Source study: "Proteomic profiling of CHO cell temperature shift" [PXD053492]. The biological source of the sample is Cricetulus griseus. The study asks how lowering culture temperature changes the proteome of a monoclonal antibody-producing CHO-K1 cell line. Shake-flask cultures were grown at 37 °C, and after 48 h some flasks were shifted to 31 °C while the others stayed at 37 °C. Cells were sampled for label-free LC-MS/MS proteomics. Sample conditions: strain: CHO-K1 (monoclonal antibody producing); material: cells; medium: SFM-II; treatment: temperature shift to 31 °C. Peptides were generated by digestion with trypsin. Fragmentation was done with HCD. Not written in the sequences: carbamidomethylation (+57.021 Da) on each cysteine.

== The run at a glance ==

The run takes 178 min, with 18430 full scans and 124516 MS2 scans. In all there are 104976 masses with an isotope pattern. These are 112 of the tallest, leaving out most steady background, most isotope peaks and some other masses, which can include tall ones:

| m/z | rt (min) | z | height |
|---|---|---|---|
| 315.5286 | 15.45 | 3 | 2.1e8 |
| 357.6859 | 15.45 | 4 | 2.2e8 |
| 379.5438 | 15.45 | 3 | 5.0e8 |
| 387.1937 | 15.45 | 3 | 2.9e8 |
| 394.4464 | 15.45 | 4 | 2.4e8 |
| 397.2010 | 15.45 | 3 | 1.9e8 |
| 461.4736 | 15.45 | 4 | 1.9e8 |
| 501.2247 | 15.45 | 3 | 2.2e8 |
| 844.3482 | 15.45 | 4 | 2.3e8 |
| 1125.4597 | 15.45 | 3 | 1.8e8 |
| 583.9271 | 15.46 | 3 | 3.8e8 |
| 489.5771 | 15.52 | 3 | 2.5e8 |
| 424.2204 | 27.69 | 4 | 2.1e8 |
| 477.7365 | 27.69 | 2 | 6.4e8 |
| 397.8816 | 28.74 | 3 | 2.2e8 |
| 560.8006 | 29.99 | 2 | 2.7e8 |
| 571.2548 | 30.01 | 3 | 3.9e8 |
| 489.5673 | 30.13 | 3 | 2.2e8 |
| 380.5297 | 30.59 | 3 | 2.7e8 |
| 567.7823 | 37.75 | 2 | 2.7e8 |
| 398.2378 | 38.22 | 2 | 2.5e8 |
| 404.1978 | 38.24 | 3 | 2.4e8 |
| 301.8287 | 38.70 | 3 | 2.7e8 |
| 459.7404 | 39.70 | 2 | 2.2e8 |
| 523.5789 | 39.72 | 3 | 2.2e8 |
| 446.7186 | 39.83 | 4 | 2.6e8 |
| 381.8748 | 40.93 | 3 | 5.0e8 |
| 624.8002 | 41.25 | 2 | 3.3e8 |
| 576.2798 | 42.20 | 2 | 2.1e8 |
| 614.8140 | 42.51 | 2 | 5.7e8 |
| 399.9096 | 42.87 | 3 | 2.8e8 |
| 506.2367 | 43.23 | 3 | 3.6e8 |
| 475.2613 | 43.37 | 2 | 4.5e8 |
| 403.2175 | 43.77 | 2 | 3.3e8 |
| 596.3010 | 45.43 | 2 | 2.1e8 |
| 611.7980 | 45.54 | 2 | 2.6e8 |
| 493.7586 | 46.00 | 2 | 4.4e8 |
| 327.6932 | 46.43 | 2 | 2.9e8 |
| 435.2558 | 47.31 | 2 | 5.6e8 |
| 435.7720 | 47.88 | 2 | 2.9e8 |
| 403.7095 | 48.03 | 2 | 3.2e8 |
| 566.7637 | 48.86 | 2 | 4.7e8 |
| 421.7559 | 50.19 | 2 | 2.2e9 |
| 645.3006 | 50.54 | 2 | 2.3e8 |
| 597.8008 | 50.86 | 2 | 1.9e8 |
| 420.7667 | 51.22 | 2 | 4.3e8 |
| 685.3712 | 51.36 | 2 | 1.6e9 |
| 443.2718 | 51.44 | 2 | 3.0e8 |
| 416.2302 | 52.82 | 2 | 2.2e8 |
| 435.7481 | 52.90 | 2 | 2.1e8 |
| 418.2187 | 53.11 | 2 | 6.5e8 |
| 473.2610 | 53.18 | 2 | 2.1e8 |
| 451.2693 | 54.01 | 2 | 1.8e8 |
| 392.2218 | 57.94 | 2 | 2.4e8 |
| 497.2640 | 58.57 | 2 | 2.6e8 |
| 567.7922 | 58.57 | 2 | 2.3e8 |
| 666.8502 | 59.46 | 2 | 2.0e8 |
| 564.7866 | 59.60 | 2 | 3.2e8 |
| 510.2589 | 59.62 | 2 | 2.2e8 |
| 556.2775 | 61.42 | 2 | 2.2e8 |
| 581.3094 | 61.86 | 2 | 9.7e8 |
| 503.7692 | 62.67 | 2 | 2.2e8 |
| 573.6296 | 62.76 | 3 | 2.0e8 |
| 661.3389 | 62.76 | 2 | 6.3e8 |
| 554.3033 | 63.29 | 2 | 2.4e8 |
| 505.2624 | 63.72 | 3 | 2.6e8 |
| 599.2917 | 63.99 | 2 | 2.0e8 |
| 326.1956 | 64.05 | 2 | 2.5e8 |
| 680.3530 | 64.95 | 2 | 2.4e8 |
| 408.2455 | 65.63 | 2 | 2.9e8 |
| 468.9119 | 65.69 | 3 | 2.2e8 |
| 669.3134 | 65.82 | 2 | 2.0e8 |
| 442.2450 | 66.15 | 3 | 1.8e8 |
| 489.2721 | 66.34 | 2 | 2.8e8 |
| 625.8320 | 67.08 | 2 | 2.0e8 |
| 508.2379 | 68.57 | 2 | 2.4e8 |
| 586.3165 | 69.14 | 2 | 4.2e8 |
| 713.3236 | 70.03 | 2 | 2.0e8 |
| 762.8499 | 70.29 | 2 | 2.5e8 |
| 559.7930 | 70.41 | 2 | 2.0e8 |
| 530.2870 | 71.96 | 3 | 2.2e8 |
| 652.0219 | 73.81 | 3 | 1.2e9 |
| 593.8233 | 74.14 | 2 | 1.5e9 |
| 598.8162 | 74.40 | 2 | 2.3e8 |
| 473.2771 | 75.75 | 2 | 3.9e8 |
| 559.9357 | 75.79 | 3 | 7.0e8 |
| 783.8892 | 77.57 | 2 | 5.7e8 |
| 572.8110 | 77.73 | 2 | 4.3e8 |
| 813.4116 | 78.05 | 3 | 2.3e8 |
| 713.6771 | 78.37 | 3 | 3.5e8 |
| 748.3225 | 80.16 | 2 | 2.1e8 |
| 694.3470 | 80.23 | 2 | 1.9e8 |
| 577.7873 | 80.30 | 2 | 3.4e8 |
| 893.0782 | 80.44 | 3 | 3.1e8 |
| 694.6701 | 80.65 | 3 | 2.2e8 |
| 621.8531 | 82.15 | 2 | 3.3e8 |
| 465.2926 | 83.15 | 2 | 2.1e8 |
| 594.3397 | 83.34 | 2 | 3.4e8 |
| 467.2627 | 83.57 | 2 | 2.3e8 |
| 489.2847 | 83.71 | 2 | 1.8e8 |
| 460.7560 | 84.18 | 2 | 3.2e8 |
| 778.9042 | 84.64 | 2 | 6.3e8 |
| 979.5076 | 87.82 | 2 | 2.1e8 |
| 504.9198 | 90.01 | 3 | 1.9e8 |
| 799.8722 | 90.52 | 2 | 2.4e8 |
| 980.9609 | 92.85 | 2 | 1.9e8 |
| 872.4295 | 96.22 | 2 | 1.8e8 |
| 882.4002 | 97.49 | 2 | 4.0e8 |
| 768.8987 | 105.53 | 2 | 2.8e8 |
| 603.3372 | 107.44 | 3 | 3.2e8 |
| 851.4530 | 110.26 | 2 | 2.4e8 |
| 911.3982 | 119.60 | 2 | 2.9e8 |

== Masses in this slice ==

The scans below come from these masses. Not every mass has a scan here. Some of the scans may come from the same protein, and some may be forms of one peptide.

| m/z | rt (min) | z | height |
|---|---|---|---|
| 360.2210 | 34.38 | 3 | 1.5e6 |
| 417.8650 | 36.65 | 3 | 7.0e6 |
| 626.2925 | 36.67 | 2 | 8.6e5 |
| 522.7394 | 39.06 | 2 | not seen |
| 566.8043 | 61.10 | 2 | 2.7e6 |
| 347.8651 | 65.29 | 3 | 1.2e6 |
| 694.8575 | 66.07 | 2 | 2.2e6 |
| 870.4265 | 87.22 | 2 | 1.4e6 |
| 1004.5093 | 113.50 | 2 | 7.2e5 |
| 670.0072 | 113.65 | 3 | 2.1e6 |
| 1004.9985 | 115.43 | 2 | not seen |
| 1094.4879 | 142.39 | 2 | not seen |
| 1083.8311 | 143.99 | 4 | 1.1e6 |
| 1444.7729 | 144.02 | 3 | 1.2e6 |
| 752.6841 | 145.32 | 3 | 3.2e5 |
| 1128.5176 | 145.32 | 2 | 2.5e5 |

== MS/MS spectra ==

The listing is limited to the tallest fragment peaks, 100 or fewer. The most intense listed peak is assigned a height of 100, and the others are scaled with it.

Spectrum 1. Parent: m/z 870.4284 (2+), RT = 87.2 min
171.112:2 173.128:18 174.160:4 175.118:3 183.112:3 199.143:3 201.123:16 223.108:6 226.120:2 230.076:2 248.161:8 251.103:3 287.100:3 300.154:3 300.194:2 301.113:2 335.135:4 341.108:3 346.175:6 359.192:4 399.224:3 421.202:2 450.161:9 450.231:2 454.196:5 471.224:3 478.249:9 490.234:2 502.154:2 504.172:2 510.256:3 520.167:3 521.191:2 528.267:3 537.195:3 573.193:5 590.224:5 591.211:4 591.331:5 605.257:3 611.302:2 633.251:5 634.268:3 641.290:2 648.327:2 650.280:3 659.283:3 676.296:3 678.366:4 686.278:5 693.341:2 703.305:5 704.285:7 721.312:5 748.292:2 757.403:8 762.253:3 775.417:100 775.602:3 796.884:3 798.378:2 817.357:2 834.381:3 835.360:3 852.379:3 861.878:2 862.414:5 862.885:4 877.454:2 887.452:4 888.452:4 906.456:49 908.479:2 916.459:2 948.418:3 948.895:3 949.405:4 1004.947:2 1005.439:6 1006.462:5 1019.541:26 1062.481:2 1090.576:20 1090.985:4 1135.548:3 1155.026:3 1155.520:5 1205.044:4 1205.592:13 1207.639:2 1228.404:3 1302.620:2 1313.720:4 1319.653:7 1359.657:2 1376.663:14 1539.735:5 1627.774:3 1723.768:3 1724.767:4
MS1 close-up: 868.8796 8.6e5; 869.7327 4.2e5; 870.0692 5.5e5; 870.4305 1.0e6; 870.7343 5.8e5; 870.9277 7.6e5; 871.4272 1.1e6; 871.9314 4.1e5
Hits:
- ISYGNDALMPSLTETK	firm
Protein: Amyloid-beta A4 protein (App, A0A8C2MGG8)
Fragment matches:
248.161	y2
478.249	y4
591.331	y5
678.366	y6
775.417	y7
906.456	y8
1019.541	y9
1090.576	y10
1205.592	y11
1319.653	y12
1376.663	y13
1539.735	y14
201.123	b2
421.202	b4
650.280	b6
721.312	b7
1062.481	b10
359.192	y3-H2O
757.403	y7-H2O
888.452	y8-H2O
1302.620	y12-NH3
1359.657	y13-NH3
183.112	b2-H2O
346.175	b3-H2O
633.251	b6-NH3
703.305	b7-H2O
704.285	b7-NH3
817.357	b8-NH3
948.418	b9-NH3
173.128	a2
223.108	SY-CO internal
230.076	ND internal
251.103	SY internal
287.100	GND internal
300.154	DAL internal
301.113	NDA internal
335.135	YGN internal
399.224	PSLT internal
450.161	YGND internal
528.267	PSLTE internal

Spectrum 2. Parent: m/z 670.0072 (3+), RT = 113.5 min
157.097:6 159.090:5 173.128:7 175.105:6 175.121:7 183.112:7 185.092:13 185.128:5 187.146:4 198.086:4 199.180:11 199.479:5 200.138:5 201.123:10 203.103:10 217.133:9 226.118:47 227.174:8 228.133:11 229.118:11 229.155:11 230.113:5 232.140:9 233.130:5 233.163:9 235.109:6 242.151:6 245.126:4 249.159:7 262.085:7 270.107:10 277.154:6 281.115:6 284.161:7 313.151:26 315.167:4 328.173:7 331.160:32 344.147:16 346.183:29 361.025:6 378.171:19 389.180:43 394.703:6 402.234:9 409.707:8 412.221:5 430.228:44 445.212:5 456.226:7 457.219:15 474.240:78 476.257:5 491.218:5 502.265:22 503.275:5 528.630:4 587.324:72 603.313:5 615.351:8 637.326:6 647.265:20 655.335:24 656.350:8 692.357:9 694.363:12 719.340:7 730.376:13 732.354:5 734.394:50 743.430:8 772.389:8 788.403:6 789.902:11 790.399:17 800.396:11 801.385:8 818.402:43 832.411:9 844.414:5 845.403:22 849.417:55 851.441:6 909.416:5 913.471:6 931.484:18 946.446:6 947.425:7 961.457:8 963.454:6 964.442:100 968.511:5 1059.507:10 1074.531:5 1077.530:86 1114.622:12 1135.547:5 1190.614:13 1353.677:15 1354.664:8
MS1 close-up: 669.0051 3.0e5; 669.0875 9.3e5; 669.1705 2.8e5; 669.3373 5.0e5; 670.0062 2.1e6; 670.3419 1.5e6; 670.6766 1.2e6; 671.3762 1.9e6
Hits:
- TTQVPQYILDDFIQNGR	firm
Protein: ATP-dependent RNA helicase A (Dhx9, A0A9J7G2T1)
Fragment matches:
175.121	y1
232.140	y2
346.183	y3
474.240	y4
587.324	y5
734.394	y6
849.417	y7
964.442	y8
1077.530	y9
1190.614	y10
1353.677	y11
789.902	y13++
203.103	b2
331.160	b3
430.228	b4
655.335	b6
818.402	b7
931.484	b8
328.173	y3-H2O
456.226	y4-H2O
457.219	y4-NH3
946.446	y8-H2O
947.425	y8-NH3
1059.507	y9-H2O
185.092	b2-H2O
313.151	b3-H2O
412.221	b4-H2O
637.326	b6-H2O
800.396	b7-H2O
801.385	b7-NH3
913.471	b8-H2O
175.105	a2
402.234	a4
199.180	IL-CO internal
200.138	QV-CO internal
201.123	LD-CO internal
226.118	PQ internal
227.174	IL internal
228.133	QV internal
229.118	LD internal
230.113	TQ internal
242.151	IQ internal
249.159	YI-CO internal
277.154	YI internal
344.147	LDD internal
389.180	PQY internal
502.265	PQYI internal
615.351	PQYIL internal
730.376	PQYILD internal
790.399	y13++ iso1

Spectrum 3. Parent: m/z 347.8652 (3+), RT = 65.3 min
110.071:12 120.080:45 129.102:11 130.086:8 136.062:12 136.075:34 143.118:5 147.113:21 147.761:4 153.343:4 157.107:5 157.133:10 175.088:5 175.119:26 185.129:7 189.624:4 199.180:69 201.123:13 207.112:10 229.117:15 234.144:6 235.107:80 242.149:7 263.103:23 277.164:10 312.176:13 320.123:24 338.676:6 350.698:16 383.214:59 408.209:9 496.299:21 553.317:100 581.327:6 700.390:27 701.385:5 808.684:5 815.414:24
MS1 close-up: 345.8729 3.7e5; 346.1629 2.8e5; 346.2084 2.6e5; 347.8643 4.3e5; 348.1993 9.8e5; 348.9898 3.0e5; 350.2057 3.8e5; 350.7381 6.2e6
Hits:
- LIDFGIAHR	firm
Protein: non-specific serine/threonine protein kinase (Dapk3, A0A9J7G3C1)
Fragment matches:
175.119	y1
312.176	y2
383.214	y3
496.299	y4
553.317	y5
277.164	y5++
700.390	y6
350.698	y6++
815.414	y7
408.209	y7++
157.107	y1-H2O
199.180	a2
157.133	IA-CO internal
185.129	IA internal
201.123	ID-CO internal
229.117	ID internal
235.107	DF-CO internal
242.149	GIA internal
263.103	DF internal
320.123	DFG internal
110.071	immonium H
120.080	immonium F

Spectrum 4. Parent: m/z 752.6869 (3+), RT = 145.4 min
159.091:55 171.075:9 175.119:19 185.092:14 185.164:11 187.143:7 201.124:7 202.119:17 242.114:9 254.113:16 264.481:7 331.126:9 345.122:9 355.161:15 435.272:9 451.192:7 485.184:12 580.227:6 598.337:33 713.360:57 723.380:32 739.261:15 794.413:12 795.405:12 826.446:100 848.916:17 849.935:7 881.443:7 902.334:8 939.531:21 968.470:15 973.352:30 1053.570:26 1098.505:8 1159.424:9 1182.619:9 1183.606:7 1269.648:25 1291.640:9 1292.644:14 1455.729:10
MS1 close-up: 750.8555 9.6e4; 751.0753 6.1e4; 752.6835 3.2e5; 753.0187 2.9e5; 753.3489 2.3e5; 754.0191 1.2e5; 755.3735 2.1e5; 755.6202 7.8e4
Hits:
- [Acetyl]-AACTGGPGSWSENILDYFLR	good
Protein: Family with sequence similarity 151, member B (Fam151b, G3HXB0)
Fragment matches:
175.119	y1
435.272	y3
598.337	y4
713.360	y5
826.446	y6
939.531	y7
1053.570	y8
1182.619	y9
1269.648	y10
1455.729	y11
848.916	y14++
185.092	b2
345.122	b3
485.184	b5-H2O
242.114	PGS internal
331.126	SEN internal
159.091	immonium W

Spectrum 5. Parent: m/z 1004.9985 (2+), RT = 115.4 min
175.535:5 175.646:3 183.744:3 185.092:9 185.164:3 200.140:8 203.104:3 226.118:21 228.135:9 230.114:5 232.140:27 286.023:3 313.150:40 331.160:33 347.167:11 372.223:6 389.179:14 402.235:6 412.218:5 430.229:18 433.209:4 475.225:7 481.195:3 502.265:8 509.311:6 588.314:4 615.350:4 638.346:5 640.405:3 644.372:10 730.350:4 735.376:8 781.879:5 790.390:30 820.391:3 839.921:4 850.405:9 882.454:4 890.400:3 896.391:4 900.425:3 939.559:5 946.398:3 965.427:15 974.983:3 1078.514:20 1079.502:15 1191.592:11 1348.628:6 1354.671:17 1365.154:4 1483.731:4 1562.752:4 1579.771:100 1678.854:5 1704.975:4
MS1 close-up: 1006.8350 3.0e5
Against scan 2, the neutral mass is about 0.98 Da heavier. Recurring here: that scan's b2, b3, b4 and y2. Shifted by that mass: that scan's y3 to 347.167, y4 to 475.225, y5 to 588.314, y6 to 735.376, y7 to 850.405.
Hits:
- TTQVPQYILDDFIQN[Deamidated]GR	firm
Protein: ATP-dependent RNA helicase A (Dhx9, A0A9J7G2T1)
Fragment matches:
232.140	y2
347.167	y3
475.225	y4
588.314	y5
735.376	y6
850.405	y7
965.427	y8
1078.514	y9
1191.592	y10
1354.671	y11
1579.771	y13
790.390	y13++
1678.854	y14
839.921	y14++
203.104	b2
331.160	b3
430.229	b4
1562.752	y13-NH3
781.879	y13-NH3++
185.092	b2-H2O
313.150	b3-H2O
412.218	b4-H2O
402.235	a4
200.140	QV-CO internal
226.118	PQ internal
228.135	QV internal
230.114	TQ internal
389.179	PQY internal
502.265	PQYI internal
615.350	PQYIL internal

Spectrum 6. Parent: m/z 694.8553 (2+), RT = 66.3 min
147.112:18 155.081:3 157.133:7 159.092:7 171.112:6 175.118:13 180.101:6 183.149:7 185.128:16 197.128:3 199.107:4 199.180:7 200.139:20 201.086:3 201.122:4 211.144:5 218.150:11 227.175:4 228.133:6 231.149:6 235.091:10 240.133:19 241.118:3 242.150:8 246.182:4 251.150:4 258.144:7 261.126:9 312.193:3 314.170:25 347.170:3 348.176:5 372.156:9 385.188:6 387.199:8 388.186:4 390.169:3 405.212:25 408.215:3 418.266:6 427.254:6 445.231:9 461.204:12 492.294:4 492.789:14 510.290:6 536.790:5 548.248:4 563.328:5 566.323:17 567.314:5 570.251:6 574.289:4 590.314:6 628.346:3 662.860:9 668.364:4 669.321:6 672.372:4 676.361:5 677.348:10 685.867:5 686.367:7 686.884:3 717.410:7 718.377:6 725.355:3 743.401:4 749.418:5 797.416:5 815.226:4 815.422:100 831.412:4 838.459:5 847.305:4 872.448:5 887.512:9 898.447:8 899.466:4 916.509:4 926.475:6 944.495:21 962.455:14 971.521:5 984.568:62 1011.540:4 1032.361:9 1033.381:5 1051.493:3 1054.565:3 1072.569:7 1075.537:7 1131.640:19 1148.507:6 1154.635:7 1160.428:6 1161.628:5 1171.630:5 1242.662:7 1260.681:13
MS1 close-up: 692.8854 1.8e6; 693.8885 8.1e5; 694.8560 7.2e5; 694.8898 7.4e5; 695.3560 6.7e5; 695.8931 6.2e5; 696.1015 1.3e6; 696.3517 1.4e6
Hits:
- IAELM[Oxidation]PGASGAEVK	firm
Protein: 26S protease regulatory subunit 8 (I79_008315, G3HCU8)
Fragment matches:
147.112	y1
246.182	y2
590.314	y6
718.377	y8
815.422	y9
408.215	y9++
962.455	y10
1075.537	y11
185.128	b2
314.170	b3
427.254	b4
574.289	b5
797.416	y9-H2O
1011.540	y11-CH4SO
510.290	b5-CH4SO
157.133	a2
662.860	precursor-CH4SO++
372.156	ELM[Oxidation]-H2O internal
390.169	ELM[Oxidation] internal
461.204	AELM[Oxidation] internal
Likely interfering peptide: KEFPGLAEVTVAK, charge 2, m/z 694.89; its peaks: y2 218.150, b2 258.144, b3 405.212, y4 418.266, b6 672.372, y7 717.410, b8 872.448, y9 887.512, b9 971.521, y10 984.568, b10 1072.569, y11 1131.640, b11 1171.630, b12 1242.662, y12 1260.681

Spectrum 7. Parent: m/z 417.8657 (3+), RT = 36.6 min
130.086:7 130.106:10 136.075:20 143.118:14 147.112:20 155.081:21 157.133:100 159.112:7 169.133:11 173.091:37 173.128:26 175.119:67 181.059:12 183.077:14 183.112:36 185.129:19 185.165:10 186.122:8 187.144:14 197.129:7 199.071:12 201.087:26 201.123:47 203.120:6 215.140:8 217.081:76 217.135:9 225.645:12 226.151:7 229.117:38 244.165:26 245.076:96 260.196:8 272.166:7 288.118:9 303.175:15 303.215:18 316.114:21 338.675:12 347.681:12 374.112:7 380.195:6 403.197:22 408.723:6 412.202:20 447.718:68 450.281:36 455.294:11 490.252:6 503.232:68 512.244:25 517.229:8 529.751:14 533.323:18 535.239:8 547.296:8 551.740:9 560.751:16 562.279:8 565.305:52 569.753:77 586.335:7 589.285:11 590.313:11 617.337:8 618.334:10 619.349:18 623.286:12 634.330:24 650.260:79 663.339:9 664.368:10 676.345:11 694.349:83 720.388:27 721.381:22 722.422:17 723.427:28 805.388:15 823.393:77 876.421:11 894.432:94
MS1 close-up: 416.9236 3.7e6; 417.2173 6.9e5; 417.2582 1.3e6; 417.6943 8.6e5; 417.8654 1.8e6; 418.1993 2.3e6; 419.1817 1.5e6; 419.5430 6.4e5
Hits:
- LDEAEEDFKR	firm
Protein: DnaJ homolog subfamily C member 3 (Dnajc3, A0A8C2MIN1)
Fragment matches:
175.119	y1
303.215	y2
450.281	y3
225.645	y3++
565.305	y4
694.349	y5
347.681	y5++
823.393	y6
412.202	y6++
894.432	y7
447.718	y7++
512.244	y8++
569.753	y9++
229.117	b2
217.135	y3-NH3++
547.296	y4-H2O
676.345	y5-H2O
338.675	y5-H2O++
805.388	y6-H2O
403.197	y6-H2O++
876.421	y7-H2O
503.232	y8-H2O++
560.751	y9-H2O++
201.123	a2
173.091	EA-CO internal
183.077	EA-H2O internal
201.087	EA internal
217.081	DE-CO internal
245.076	DE internal
316.114	DEA internal

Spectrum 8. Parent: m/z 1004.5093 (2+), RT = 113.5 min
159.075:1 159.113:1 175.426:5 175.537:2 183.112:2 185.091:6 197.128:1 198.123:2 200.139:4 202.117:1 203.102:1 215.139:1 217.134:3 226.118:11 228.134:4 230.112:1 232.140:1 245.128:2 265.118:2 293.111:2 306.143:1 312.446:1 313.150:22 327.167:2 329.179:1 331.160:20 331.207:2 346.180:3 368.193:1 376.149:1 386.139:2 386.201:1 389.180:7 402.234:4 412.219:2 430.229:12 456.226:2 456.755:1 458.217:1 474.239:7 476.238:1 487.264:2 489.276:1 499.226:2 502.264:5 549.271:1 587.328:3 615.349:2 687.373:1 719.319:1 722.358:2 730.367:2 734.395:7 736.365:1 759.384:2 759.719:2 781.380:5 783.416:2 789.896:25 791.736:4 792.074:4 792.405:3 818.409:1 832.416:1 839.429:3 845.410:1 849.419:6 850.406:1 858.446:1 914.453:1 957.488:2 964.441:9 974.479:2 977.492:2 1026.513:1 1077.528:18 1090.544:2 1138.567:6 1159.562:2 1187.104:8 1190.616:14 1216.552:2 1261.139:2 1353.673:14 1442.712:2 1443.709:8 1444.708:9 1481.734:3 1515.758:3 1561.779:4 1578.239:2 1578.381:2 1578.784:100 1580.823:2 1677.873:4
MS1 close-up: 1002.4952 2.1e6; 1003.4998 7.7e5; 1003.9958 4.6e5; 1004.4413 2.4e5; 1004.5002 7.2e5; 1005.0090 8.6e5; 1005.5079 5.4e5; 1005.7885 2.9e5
Same neutral mass as scan 2, at another charge and at about the same time. The peaks in common include that scan's y5, y6, y7, y8, y9, y10, y11 and y13++.
Hits:
- TTQVPQYILDDFIQNGR	firm
Protein: ATP-dependent RNA helicase A (Dhx9, A0A9J7G2T1)
Fragment matches:
232.140	y2
346.180	y3
474.239	y4
587.328	y5
734.395	y6
849.419	y7
964.441	y8
1077.528	y9
1190.616	y10
1353.673	y11
1481.734	y12
1578.784	y13
789.896	y13++
1677.873	y14
839.429	y14++
203.102	b2
331.160	b3
430.229	b4
818.409	b7
1561.779	y13-NH3
781.380	y13-NH3++
185.091	b2-H2O
313.150	b3-H2O
412.219	b4-H2O
914.453	b8-NH3
402.234	a4
197.128	VP internal
198.123	PQ-CO internal
200.139	QV-CO internal
202.117	TQ-CO internal
226.118	PQ internal
228.134	QV internal
230.112	TQ internal
329.179	TQV internal
389.180	PQY internal
502.264	PQYI internal
615.349	PQYIL internal

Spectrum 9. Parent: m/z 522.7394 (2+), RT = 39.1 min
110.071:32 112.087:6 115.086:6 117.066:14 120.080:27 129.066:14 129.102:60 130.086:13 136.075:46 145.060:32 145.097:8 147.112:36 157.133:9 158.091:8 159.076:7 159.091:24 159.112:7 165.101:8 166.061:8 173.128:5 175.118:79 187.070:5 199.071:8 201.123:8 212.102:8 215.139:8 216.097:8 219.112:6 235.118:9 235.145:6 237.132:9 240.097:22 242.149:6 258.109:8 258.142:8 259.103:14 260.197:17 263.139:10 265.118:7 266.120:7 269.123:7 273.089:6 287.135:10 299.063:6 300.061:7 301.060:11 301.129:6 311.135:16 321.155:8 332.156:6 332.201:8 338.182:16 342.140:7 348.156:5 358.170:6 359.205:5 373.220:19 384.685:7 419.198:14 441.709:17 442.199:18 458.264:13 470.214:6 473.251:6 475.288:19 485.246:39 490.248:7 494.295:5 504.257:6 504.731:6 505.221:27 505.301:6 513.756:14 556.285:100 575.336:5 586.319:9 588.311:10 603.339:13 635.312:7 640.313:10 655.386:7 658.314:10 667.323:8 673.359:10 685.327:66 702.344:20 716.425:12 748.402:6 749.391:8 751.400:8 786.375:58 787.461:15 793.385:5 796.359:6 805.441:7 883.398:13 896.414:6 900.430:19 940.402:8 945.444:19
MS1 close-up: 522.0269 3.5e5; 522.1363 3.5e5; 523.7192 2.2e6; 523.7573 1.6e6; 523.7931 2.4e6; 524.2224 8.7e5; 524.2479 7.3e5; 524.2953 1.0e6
Hits:
- SGNTEAFYR	firm
Protein: DnaJ homolog subfamily C member 3 (Dnajc3, A0A8C2MIN1)
Fragment matches:
175.118	y1
338.182	y2
485.246	y3
556.285	y4
685.327	y5
786.375	y6
145.060	b2
259.103	b3
158.091	y1-NH3
321.155	y2-NH3
667.323	y5-H2O
384.685	y6-H2O++
883.398	y7-NH3
441.709	y7-H2O++
442.199	y7-NH3++
470.214	y8-H2O++
342.140	b4-H2O
117.066	a2
216.097	NT internal
219.112	AF internal
348.156	EAF internal
112.087	immonium R-NH3
120.080	immonium F
136.075	immonium Y

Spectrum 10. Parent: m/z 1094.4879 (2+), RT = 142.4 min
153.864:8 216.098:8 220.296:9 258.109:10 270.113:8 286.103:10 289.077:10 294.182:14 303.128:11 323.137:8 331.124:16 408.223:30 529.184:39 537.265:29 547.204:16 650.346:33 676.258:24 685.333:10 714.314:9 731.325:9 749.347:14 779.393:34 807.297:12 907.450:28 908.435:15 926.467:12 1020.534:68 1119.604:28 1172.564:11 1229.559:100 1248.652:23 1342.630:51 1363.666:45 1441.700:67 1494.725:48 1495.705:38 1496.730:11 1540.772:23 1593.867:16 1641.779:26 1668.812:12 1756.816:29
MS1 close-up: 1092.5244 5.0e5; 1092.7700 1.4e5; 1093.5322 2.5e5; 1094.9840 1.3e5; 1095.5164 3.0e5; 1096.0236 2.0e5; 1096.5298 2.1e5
Hits:
- ESSQDFMDEVLQELENFK	firm
Protein: Rab-like protein 2B isoform X4 (Rabl2b, A0A9J7K418)
Fragment matches:
294.182	y2
408.223	y3
537.265	y4
650.346	y5
779.393	y6
907.450	y7
1020.534	y8
1119.604	y9
1248.652	y10
1363.666	y11
1494.725	y12
1641.779	y13
1756.816	y14
547.204	b5
286.103	b3-H2O
529.184	b5-H2O
676.258	b6-H2O
807.297	b7-H2O
216.098	SQ internal
258.109	QE internal
303.128	SSQ internal
331.124	SQD internal

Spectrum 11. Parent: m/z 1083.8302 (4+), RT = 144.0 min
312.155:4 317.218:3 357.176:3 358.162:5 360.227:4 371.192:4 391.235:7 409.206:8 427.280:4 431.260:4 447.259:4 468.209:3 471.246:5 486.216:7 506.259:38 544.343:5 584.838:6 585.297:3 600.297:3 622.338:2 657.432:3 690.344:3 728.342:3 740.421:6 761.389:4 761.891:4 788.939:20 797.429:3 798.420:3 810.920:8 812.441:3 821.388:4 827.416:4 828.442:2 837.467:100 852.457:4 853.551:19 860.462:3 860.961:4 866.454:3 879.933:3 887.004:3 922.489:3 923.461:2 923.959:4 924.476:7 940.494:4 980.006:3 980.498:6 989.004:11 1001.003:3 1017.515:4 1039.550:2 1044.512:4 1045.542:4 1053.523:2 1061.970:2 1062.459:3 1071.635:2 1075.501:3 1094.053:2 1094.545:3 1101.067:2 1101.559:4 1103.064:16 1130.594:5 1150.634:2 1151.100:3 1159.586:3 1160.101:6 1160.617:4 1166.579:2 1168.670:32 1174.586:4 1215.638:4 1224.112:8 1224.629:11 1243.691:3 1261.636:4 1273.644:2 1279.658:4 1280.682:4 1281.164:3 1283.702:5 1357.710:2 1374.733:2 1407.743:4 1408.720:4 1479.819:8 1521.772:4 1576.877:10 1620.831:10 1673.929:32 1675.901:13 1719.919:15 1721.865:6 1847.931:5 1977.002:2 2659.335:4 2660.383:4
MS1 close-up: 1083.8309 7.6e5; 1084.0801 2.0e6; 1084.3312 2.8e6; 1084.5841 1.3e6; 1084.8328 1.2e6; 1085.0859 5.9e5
Hits:
- VFLSPDLEHQLQNVVQELDLEIVPPPVDPSMPVILNIGK	firm
Protein: ATP-dependent RNA helicase A (Dhx9, A0A9J7G2T1)
Fragment matches:
317.218	y3
431.260	y4
544.343	y5
657.432	y6
853.551	y8
427.280	y8++
1071.635	y10
1168.670	y11
584.838	y11++
1283.702	y12
1479.819	y14
740.421	y14++
1576.877	y15
788.939	y15++
1673.929	y16
837.467	y16++
887.004	y17++
360.227	b3
447.259	b4
1166.579	b10
1279.658	b11
1407.743	b12
1521.772	b13
761.389	b13++
1620.831	b14
810.920	b14++
1719.919	b15
860.462	b15++
1847.931	b16
924.476	b16++
1977.002	b17
989.004	b17++
1045.542	b18++
1103.064	b19++
1159.586	b20++
1224.112	b21++
1280.682	b22++
1261.636	b11-H2O
980.006	b17-H2O++
980.498	b17-NH3++
1094.053	b19-H2O++
1094.545	b19-NH3++
1151.100	b20-NH3++
312.155	PVD internal
357.176	VQE internal
358.162	DLE internal
371.192	QEL internal
391.235	VPPP internal
409.206	PPVD internal
471.246	ELDL internal
486.216	QELD internal
506.259	PPPVD internal
761.891	b13++ iso1
860.961	b15++ iso1

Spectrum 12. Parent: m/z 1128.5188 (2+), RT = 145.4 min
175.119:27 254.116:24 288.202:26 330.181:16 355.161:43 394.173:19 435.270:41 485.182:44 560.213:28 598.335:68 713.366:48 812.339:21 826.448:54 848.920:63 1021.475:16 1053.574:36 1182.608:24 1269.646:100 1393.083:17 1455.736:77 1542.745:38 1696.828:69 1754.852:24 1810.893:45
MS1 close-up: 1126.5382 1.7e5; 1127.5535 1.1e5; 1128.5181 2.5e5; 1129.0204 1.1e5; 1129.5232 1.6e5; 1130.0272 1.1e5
The same neutral mass as scan 4, at another charge and at about the same time. Shared peaks include that scan's y4, y5, y6, y8, y9, y10, y11 and y14++.
Hits:
- [Acetyl]-AACTGGPGSWSENILDYFLR	firm
Protein: Family with sequence similarity 151, member B (Fam151b, G3HXB0)
Fragment matches:
175.119	y1
288.202	y2
435.270	y3
598.335	y4
713.366	y5
826.448	y6
1053.574	y8
1182.608	y9
1269.646	y10
1455.736	y11
1542.745	y12
1696.828	y14
848.920	y14++
1810.893	y16
560.213	b6
485.182	b5-H2O

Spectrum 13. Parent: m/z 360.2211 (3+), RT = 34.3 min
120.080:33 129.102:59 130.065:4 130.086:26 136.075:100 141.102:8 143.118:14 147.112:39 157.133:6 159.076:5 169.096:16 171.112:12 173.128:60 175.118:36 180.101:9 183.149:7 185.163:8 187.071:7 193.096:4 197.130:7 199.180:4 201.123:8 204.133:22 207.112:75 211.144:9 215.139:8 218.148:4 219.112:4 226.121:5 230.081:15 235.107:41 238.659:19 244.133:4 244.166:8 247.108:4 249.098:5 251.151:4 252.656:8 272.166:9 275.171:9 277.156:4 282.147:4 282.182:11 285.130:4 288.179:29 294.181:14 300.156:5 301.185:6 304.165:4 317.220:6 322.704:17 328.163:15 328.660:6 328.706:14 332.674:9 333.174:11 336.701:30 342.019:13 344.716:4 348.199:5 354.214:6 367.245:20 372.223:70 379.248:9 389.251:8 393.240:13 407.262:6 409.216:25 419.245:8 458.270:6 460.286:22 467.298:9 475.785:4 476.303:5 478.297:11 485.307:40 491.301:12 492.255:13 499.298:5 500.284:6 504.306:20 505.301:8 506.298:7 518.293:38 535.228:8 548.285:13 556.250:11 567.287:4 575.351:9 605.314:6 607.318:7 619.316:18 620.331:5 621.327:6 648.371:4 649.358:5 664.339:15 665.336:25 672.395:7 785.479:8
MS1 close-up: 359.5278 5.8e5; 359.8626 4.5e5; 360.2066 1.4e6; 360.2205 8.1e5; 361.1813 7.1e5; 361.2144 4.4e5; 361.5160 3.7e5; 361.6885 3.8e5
Hits:
- KMGGIKGLFK	speculative
Protein: Signal recognition particle 54 kDa protein (Srp54, A0A9J7JYH7), if the peptide is right
Fragment matches:
147.112	y1
294.181	y2
407.262	y3
204.133	y3++
475.785	y9++
672.395	b7
336.701	b7++
785.479	b8
393.240	b8++
129.102	y1-H2O
130.086	y1-NH3
277.156	y2-NH3
575.351	y5-NH3
288.179	y5-NH3++
354.214	precursor-H2O+++
120.080	immonium F
Likely interfering peptide: AYLPAGK, charge 2, m/z 360.21; its peaks: b2 235.107, y3 275.171, y4 372.223, y5 485.307, y6 648.371

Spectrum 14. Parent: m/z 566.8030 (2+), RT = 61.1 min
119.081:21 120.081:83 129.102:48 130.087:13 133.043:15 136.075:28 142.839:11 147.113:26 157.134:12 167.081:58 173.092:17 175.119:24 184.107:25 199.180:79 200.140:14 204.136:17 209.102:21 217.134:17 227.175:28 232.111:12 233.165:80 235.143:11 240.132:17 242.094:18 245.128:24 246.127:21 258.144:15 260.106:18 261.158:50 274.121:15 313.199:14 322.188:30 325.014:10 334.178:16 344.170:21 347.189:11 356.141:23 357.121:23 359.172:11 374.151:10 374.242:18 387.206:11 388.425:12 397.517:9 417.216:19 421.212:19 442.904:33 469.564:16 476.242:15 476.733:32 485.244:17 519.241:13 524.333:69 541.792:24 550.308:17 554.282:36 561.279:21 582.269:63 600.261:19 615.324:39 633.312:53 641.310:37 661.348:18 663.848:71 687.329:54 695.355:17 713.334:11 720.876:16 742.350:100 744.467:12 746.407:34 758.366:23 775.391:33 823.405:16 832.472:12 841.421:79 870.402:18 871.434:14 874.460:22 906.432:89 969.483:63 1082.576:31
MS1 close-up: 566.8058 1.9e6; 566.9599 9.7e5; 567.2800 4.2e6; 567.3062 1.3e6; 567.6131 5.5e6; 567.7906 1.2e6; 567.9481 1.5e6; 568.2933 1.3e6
Hits:
- IICLGDSAVGK	firm
Protein: Rab-like protein 2B isoform X4 (Rabl2b, A0A9J7K418)
Fragment matches:
147.113	y1
204.136	y2
374.242	y4
633.312	y7
746.407	y8
906.432	y9
227.175	b2
387.206	b3
129.102	y1-H2O
130.087	y1-NH3
199.180	a2
133.043	immonium C(cam)
Likely interfering peptide: QMNPFIQVTSHQNR, charge 3, m/z 567.28; its peaks: y1 175.119, b2 260.106, b3 374.151, y4 554.282, y5 641.310, y8 969.483, y9 1082.576

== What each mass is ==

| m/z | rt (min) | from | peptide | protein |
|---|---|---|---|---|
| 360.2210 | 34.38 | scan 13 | KMGGIKGLFK (only a guess) | Srp54, if the peptide is right |
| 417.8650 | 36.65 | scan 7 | LDEAEEDFKR | Dnajc3 |
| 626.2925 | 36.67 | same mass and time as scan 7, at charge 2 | LDEAEEDFKR | Dnajc3 |
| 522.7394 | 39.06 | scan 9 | SGNTEAFYR | Dnajc3 |
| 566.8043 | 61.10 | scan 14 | IICLGDSAVGK | Rabl2b |
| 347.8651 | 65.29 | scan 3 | LIDFGIAHR | Dapk3 |
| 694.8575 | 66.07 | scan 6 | IAELM[Oxidation]PGASGAEVK | 26S protease regulatory subunit 8 (G3HCU8) |
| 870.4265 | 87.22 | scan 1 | ISYGNDALMPSLTETK | App |
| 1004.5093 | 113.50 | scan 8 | TTQVPQYILDDFIQNGR | Dhx9 |
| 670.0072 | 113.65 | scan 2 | TTQVPQYILDDFIQNGR | Dhx9 |
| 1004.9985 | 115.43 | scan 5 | TTQVPQYILDDFIQN[Deamidated]GR | Dhx9 |
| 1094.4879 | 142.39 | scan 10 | ESSQDFMDEVLQELENFK | Rabl2b |
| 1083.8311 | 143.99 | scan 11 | VFLSPDLEHQLQNVVQELDLEIVPPPVDPSMPVILNIGK | Dhx9 |
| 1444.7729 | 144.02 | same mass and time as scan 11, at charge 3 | VFLSPDLEHQLQNVVQELDLEIVPPPVDPSMPVILNIGK | Dhx9 |
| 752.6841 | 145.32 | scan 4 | [Acetyl]-AACTGGPGSWSENILDYFLR | Fam151b |
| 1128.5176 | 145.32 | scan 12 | [Acetyl]-AACTGGPGSWSENILDYFLR | Fam151b |

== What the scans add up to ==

- Scans 2, 5, 8 and 11: 2 peptides of ATP-dependent RNA helicase A (Dhx9, A0A9J7G2T1). These scans cover residues 280-318 and 422-438 of its 1388 residues.
- Scans 7 and 9: 2 peptides of DnaJ homolog subfamily C member 3 (Dnajc3, A0A8C2MIN1). These scans cover residues 121-130 and 219-227 of its 504 residues.
- Scans 10 and 14: 2 peptides of Rab-like protein 2B isoform X4 (Rabl2b, A0A9J7K418). These scans cover residues 24-34 and 208-225 of its 248 residues.